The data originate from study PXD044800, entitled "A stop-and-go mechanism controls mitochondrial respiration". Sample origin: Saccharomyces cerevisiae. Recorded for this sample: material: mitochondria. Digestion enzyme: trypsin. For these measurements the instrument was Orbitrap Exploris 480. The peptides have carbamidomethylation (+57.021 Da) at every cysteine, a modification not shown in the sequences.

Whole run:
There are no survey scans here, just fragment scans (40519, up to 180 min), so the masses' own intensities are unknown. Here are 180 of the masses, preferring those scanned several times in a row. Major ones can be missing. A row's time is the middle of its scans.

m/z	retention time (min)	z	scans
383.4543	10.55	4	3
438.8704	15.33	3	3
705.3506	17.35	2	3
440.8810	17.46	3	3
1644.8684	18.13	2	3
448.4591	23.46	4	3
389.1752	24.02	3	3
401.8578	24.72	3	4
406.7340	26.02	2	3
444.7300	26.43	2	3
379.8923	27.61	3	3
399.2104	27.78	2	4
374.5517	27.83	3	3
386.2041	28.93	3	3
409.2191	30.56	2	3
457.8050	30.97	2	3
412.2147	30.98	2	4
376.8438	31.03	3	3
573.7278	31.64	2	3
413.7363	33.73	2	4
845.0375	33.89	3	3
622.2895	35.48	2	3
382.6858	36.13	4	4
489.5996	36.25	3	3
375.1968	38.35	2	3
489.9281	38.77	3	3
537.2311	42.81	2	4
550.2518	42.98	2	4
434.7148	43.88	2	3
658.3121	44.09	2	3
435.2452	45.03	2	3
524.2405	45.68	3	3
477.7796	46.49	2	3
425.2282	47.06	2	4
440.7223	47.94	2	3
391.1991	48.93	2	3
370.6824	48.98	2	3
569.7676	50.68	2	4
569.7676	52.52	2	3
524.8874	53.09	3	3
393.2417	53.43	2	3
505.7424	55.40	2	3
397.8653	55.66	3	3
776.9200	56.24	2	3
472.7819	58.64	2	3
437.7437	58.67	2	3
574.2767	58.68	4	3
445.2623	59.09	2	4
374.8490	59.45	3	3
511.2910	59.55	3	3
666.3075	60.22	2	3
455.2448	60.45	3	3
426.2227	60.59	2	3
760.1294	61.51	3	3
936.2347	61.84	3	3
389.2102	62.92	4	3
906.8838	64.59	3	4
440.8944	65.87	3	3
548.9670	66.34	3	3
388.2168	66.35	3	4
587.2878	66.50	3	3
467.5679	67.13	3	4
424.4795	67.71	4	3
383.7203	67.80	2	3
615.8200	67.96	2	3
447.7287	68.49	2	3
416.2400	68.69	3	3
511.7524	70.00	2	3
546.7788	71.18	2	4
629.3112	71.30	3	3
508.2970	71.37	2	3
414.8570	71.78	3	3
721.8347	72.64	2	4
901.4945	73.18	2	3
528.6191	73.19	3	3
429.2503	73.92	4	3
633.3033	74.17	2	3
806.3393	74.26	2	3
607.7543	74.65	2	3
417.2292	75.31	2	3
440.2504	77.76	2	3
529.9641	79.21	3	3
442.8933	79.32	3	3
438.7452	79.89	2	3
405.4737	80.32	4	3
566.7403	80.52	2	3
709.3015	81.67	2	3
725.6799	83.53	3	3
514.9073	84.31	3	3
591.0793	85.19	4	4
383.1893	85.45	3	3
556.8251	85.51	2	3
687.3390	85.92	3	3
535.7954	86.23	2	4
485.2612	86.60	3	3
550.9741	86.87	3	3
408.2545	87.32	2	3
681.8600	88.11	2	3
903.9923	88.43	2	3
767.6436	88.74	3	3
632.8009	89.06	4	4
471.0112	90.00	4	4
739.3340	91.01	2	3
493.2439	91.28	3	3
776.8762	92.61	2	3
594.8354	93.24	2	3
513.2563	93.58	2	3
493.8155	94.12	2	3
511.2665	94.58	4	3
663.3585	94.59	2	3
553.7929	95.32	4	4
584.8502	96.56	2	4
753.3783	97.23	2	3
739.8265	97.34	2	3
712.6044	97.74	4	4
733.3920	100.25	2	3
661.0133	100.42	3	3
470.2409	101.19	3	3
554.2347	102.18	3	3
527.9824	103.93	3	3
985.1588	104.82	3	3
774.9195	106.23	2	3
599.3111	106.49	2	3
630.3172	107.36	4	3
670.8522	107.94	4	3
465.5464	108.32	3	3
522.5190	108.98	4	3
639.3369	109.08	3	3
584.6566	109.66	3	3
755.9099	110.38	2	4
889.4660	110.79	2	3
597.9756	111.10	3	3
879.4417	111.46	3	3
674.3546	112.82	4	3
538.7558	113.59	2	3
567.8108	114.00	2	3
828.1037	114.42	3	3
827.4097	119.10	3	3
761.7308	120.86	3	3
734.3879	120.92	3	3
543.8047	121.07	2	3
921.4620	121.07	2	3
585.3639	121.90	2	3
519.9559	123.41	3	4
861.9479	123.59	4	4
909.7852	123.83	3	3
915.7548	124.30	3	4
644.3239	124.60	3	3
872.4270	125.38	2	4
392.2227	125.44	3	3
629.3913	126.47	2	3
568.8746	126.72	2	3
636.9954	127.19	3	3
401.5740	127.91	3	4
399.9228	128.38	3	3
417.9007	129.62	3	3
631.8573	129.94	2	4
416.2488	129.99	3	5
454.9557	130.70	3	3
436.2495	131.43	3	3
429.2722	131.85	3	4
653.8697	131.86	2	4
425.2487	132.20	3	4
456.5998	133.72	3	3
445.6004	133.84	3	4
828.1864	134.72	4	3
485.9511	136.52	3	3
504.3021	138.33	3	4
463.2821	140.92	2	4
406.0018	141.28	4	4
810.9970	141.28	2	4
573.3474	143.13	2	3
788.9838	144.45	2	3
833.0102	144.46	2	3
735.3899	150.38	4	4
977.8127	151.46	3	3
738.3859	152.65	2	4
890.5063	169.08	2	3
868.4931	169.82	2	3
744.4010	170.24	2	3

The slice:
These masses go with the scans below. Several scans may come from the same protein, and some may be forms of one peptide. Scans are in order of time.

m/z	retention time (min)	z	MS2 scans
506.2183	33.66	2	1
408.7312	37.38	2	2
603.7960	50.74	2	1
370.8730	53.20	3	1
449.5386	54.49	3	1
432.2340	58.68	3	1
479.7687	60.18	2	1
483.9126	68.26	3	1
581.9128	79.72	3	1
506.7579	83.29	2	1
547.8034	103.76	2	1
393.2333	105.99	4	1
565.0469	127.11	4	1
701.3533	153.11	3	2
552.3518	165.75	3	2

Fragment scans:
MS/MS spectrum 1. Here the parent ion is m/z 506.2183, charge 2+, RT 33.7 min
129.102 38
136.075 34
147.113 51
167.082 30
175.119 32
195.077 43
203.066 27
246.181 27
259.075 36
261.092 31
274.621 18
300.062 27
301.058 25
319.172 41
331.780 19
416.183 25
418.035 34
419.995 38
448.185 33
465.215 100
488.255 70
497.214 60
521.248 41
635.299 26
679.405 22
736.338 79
Explained peaks: 175.119 = y1, 319.172 = y3, 521.248 = y4, 635.299 = y5, 736.338 = y6, 259.075 = b2-NH3, 497.214 = precursor-H2O++
Peptide call: QM[Oxidation]TNW[Oxidation]GSR
Estimated probability: 90%
Protein: Citrate/oxoglutarate carrier protein (YHM2, Q04013)

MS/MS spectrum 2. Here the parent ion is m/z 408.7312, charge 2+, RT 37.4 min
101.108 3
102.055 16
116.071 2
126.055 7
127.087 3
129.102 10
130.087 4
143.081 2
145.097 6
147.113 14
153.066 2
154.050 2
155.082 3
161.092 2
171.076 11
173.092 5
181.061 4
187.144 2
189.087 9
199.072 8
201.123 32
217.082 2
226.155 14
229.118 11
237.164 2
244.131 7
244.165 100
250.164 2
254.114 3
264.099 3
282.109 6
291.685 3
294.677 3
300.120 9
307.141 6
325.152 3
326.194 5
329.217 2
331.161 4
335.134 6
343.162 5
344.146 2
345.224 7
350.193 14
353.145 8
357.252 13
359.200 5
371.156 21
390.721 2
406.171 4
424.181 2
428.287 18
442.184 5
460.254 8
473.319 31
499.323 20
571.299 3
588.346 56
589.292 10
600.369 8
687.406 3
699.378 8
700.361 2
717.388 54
Explained peaks: 147.113 = y1, 473.319 = y4, 237.164 = y4++, 588.346 = y5, 294.677 = y5++, 717.388 = y6, 359.200 = y6++, 229.118 = b2, 344.146 = b3, 129.102 = y1-H2O, 130.087 = y1-NH3, 699.378 = y6-H2O, 700.361 = y6-NH3, 350.193 = y6-H2O++, 201.123 = a2, 101.108 = K immonium, 102.055 = E immonium
Peptide call: VEDGIRK
Estimated probability: 90%
Protein: Citrate/oxoglutarate carrier protein (YHM2, Q04013)

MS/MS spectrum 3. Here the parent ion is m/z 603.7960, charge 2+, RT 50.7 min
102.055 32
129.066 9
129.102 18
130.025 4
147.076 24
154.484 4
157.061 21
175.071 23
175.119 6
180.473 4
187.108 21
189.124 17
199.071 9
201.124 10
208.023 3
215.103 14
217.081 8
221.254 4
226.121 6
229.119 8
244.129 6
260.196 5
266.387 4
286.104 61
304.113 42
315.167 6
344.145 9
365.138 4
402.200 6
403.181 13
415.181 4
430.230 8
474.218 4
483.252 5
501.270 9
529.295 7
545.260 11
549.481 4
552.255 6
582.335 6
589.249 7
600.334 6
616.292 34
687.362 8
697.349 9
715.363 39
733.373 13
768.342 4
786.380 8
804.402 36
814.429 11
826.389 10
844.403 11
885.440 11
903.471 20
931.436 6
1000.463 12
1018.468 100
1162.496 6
Explained peaks: 189.124 = y2, 733.373 = y7, 804.402 = y8, 903.471 = y9, 175.071 = b2, 304.113 = b3, 403.181 = b4, 474.218 = b5, 589.249 = b6, 1018.468 = b10, 600.334 = y6-H2O, 715.363 = y7-H2O, 157.061 = b2-H2O, 286.104 = b3-H2O, 885.440 = b9-H2O, 1000.463 = b10-H2O, 147.076 = a2, 187.108 = internal SV, 199.071 = internal SE-H2O, 201.124 = internal EV-CO, 215.103 = internal VD, 217.081 = internal SE, 229.119 = internal EV, 244.129 = internal DK, 315.167 = internal ADK, 402.200 = internal ADKS, 415.181 = internal EVAD, 430.230 = internal DKSV, 102.055 = E immonium
Peptide call: SSEVADKSVDVA
Estimated probability: 99%
Protein: Mitochondrial inner membrane i-AAA protease supercomplex subunit YME1 (YME1, P32795)

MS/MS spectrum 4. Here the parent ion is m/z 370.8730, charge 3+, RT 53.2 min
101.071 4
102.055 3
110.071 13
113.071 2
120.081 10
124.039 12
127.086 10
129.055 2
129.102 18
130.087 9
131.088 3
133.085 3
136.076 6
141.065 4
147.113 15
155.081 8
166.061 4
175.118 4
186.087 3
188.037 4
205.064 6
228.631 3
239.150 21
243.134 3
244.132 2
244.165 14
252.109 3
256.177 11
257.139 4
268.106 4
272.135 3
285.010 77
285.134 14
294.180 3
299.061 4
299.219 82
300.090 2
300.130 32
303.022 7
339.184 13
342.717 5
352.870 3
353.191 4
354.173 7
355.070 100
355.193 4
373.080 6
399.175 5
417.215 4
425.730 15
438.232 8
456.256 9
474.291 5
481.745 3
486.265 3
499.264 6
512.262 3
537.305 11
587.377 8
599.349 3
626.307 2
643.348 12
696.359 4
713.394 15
Explained peaks: 147.113 = y1, 244.165 = y2, 486.265 = y4, 599.349 = y5, 713.394 = y6, 425.730 = y7++, 499.264 = y8++, 512.262 = b4, 129.102 = y1-H2O, 130.087 = y1-NH3, 355.193 = y3-NH3, 417.215 = y7-NH3++, 101.071 = Q immonium, 110.071 = H immonium, 120.081 = F immonium
Peptide call: LFHNLNQPK
Estimated probability: 99%
Protein: Putative glycosyltransferase HOC1 (HOC1, P47124)

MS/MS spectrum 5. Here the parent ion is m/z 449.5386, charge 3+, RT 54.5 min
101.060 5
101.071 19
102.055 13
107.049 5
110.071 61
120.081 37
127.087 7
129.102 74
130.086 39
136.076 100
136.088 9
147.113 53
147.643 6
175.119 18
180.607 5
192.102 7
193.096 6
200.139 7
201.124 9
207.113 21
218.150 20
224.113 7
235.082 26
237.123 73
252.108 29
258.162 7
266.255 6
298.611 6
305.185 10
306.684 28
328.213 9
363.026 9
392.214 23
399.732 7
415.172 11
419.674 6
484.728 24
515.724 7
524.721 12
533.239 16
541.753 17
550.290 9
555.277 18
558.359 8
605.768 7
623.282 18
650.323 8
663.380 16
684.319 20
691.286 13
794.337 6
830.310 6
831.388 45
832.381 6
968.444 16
Explained peaks: 147.113 = y1, 218.150 = y2, 305.185 = y3, 392.214 = y4, 555.277 = y5, 684.319 = y6, 831.388 = y7, 968.444 = y8, 484.728 = y8++, 541.753 = y9++, 623.282 = y10++, 129.102 = y1-H2O, 130.086 = y1-NH3, 200.139 = y2-H2O, 201.124 = y2-NH3, 533.239 = y9-NH3++, 237.123 = a2, 224.113 = internal NH-CO, 252.108 = internal NH, 415.172 = internal YNH, 102.055 = E immonium, 110.071 = H immonium, 120.081 = F immonium, 136.076 = Y immonium
Peptide call: TYNHFEYSSAK
Estimated probability: 99%
Protein: Probable alpha-1,6-mannosyltransferase MNN11 (MNN11, P46985)

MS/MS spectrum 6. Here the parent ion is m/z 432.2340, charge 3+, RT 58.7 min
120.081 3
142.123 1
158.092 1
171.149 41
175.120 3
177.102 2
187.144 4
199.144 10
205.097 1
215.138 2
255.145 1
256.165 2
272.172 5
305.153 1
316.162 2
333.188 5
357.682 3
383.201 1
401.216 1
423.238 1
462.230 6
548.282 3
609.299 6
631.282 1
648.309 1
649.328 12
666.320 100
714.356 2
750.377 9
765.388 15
Explained peaks: none made
Peptide call: unidentified

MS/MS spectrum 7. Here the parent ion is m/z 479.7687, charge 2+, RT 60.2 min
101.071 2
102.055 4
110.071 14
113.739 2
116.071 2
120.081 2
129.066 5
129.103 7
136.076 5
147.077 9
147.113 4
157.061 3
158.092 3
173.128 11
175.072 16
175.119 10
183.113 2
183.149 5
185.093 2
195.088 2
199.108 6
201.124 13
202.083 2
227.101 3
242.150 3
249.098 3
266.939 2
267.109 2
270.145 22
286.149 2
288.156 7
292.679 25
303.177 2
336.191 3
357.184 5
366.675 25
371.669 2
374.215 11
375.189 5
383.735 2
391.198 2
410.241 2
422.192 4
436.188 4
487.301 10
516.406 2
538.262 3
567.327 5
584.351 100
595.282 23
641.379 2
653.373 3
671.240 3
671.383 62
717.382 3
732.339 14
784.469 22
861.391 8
Explained peaks: 175.119 = y1, 303.177 = y2, 374.215 = y3, 487.301 = y4, 584.351 = y5, 292.679 = y5++, 671.383 = y6, 336.191 = y6++, 784.469 = y7, 175.072 = b2, 288.156 = b3, 375.189 = b4, 158.092 = y1-NH3, 286.149 = y2-NH3, 567.327 = y5-NH3, 653.373 = y6-H2O, 383.735 = y7-H2O++, 157.061 = b2-H2O, 270.145 = b3-H2O, 147.077 = a2, 173.128 = internal SL-CO, 183.113 = internal SL-H2O, 185.093 = internal SP, 201.124 = internal SL, 410.241 = internal PLAQ, 101.071 = Q immonium
Peptide call: SSLSPLAQR
Estimated probability: 99%
Protein: Large ribosomal subunit protein mL40 (MRPL28, P36527)

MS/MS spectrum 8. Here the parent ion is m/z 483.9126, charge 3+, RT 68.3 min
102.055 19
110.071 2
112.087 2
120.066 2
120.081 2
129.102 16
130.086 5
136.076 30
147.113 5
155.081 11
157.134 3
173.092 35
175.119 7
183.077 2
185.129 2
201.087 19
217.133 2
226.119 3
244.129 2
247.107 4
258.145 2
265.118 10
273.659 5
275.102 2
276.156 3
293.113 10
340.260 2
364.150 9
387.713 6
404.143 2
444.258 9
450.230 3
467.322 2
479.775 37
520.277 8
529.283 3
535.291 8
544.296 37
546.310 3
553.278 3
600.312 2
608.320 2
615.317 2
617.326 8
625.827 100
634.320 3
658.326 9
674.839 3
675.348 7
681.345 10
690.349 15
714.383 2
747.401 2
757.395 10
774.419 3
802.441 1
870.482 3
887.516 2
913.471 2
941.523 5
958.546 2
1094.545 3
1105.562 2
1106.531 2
Explained peaks: 147.113 = y1, 276.156 = y2, 520.277 = y4, 634.320 = y5, 747.401 = y6, 1105.562 = y9, 553.278 = y9++, 617.326 = y10++, 674.839 = y11++, 450.230 = y11+++, 173.092 = b3++, 129.102 = y1-H2O, 130.086 = y1-NH3, 258.145 = y2-H2O, 608.320 = y10-H2O++, 102.055 = E immonium, 120.081 = F immonium
Peptide call: TN[Deamidated]KDDKLNPFEK
Estimated probability: 99%
Protein: Citrate/oxoglutarate carrier protein (YHM2, Q04013)

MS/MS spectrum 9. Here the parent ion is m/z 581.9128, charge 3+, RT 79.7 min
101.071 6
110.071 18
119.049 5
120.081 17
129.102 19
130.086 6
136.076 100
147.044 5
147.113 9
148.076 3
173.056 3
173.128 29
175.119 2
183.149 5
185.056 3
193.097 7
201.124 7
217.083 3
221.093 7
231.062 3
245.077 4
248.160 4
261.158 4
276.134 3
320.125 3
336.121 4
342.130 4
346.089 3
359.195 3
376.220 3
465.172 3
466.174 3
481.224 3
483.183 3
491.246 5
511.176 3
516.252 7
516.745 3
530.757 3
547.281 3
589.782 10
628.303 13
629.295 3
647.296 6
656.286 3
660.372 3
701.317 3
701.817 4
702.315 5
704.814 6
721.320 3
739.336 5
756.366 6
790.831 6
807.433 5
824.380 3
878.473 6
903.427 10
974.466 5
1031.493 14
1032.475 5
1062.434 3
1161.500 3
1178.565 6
Explained peaks: none made
Peptide call: not identified

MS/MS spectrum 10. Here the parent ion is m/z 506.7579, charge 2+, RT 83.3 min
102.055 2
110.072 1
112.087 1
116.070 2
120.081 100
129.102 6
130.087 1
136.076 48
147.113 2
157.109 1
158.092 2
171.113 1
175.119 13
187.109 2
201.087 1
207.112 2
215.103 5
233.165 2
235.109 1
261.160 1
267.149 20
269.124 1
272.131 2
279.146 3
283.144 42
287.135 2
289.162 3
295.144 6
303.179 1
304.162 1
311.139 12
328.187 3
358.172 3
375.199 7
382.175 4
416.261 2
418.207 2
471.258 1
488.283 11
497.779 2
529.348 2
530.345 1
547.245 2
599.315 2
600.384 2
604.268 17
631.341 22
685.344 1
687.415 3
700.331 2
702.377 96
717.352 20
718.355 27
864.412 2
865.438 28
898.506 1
Explained peaks: none made
Peptide call: unassigned

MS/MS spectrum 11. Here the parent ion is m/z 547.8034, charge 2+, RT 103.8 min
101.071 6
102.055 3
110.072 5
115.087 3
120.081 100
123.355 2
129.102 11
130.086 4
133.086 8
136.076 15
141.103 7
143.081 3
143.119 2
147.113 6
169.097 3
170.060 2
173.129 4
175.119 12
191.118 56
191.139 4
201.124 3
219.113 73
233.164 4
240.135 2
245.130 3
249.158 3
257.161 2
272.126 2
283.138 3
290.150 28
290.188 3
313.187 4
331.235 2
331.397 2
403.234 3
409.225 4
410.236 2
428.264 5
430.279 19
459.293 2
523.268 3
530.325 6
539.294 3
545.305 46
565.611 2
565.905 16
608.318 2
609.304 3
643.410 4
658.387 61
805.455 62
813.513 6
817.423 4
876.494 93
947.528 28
Explained peaks: 175.119 = y1, 430.279 = y3, 545.305 = y4, 658.387 = y5, 805.455 = y6, 403.234 = y6++, 876.494 = y7, 947.528 = y8, 219.113 = b2, 290.150 = b3, 257.161 = y2-NH3, 191.118 = a2, 539.294 = precursor-NH3++, 115.087 = internal AA-CO, 143.081 = internal AA, 272.126 = internal DK[Formyl], 120.081 = F immonium
Peptide call: FAAFIDK[Formyl]VR
Estimated probability: 90%

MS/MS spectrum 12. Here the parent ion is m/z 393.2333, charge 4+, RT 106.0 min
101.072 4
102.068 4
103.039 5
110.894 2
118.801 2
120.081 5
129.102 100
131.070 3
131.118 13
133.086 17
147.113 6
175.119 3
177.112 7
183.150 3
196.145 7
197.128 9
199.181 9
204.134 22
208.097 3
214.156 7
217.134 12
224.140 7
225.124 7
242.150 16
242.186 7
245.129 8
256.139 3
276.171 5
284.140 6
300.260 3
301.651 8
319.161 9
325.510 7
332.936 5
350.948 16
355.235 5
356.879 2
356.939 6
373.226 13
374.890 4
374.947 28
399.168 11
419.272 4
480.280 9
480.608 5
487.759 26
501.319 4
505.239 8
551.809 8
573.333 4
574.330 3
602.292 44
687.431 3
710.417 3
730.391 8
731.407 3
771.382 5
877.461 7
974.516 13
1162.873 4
Explained peaks: 147.113 = y1, 204.134 = y2, 319.161 = y3, 505.239 = y4, 602.292 = y5, 301.651 = y5++, 730.391 = y6, 877.461 = y7, 974.516 = y8, 487.759 = y8++, 325.510 = y8+++, 551.809 = y9++, 242.150 = b2, 355.235 = b3, 129.102 = y1-H2O, 224.140 = b2-H2O, 225.124 = b2-NH3, 214.156 = a2, 373.226 = internal KPF, 399.168 = internal PWD, 501.319 = internal KPFK, 771.382 = internal PFKPWD, 101.072 = Q immonium, 120.081 = F immonium
Peptide call: LQLLKPFKPWDGK
Estimated probability: 99%
Protein: Aconitate hydratase, mitochondrial (ACO1, P19414)

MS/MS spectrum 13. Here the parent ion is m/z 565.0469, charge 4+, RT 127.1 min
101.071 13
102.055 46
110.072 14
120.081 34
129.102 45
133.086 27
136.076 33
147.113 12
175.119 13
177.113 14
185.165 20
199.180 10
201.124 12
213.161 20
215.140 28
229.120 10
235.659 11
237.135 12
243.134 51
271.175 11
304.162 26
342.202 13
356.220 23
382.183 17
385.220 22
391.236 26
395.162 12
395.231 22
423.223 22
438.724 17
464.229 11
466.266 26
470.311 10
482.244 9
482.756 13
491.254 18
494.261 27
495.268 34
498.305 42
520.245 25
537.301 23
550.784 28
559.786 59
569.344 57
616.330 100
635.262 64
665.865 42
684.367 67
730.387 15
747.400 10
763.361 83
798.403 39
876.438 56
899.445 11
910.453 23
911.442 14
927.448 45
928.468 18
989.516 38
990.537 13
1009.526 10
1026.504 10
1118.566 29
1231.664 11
Explained peaks: 175.119 = y1, 304.162 = y2, 520.245 = y4, 635.262 = y5, 763.361 = y6, 382.183 = y6++, 876.438 = y7, 438.724 = y7++, 989.516 = y8, 495.268 = y8++, 1118.566 = y9, 559.786 = y9++, 1231.664 = y10, 616.330 = y10++, 665.865 = y11++, 730.387 = y12++, 385.220 = b3, 498.305 = b4, 569.344 = b5, 684.367 = b6, 798.403 = b7, 927.448 = b8, 464.229 = b8++, 1026.504 = b9, 550.784 = y9-H2O++, 928.468 = y16-NH3++, 470.311 = a4, 185.165 = internal VI-CO, 201.124 = internal DI-CO, 213.161 = internal VI, 215.140 = internal IE-CO, 229.120 = internal DI, 243.134 = internal IE, 342.202 = internal EVI, 356.220 = internal IEL, 102.055 = E immonium
Peptide call: IRDIADNEVIELLKDSEER
Estimated probability: 99%
Protein: Mitochondrial inner membrane i-AAA protease supercomplex subunit YME1 (YME1, P32795)

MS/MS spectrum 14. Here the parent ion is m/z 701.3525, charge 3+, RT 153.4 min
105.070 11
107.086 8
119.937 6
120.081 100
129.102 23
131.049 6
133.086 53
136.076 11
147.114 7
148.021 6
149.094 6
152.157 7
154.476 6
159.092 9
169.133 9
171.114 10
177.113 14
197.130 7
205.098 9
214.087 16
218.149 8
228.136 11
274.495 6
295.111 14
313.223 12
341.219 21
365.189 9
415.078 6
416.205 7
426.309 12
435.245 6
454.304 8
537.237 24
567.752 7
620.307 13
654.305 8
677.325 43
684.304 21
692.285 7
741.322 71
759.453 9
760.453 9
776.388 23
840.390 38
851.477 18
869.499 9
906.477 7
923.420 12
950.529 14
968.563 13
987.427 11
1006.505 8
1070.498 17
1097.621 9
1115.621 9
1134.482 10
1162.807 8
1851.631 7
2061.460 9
Explained peaks: 147.114 = y1, 218.149 = y2, 365.189 = y3, 537.237 = y5, 684.304 = y6, 741.322 = y7, 840.390 = y8, 987.427 = y9, 1134.482 = y10, 567.752 = y10++, 171.114 = b2, 341.219 = b4, 454.304 = b5, 869.499 = b8, 968.563 = b9, 1115.621 = b10, 129.102 = y1-H2O, 620.307 = y6-CH4SO, 677.325 = y7-CH4SO, 1070.498 = y10-CH4SO, 851.477 = b8-H2O, 950.529 = b9-H2O, 1097.621 = b10-H2O, 313.223 = a4, 426.309 = a5, 205.098 = internal GF, 228.136 = internal GLG, 295.111 = internal FM[Oxidation], 120.081 = F immonium, 159.092 = W immonium
Peptide call: IGLGIWQTVFM[Oxidation]VGFGDM[Oxidation]AK
Estimated probability: 99%
Protein: Citrate/oxoglutarate carrier protein (YHM2, Q04013)

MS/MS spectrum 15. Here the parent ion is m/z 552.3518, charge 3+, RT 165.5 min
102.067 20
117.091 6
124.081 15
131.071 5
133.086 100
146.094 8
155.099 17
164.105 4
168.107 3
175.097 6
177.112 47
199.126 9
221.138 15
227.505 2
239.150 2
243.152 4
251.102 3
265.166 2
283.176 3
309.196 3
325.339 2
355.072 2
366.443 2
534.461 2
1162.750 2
Explained peaks: none made
Peptide call: none found

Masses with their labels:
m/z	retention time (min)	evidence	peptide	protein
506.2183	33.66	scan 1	QM[Oxidation]TNW[Oxidation]GSR	YHM2
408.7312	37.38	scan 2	VEDGIRK	YHM2
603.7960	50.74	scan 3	SSEVADKSVDVA	YME1
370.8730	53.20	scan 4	LFHNLNQPK	HOC1
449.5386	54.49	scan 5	TYNHFEYSSAK	MNN11
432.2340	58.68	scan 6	unassigned	-
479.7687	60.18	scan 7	SSLSPLAQR	MRPL28
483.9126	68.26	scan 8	TN[Deamidated]KDDKLNPFEK	YHM2
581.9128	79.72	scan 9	unassigned	-
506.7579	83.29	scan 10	unassigned	-
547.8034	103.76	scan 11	FAAFIDK[Formyl]VR	-
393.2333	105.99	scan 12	LQLLKPFKPWDGK	ACO1
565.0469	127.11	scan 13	IRDIADNEVIELLKDSEER	YME1
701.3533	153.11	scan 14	IGLGIWQTVFM[Oxidation]VGFGDM[Oxidation]AK	YHM2
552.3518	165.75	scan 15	unassigned	-

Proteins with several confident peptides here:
- Scans 1, 2, 8 and 14: 4 peptides of Citrate/oxoglutarate carrier protein (YHM2, Q04013). These scans cover residues 182-189, 196-202, 207-218 and 281-299 of its 314 residues.
- Scans 3 and 13: 2 peptides of Mitochondrial inner membrane i-AAA protease supercomplex subunit YME1 (YME1, P32795). These scans cover residues 263-274 and 655-673 of its 747 residues.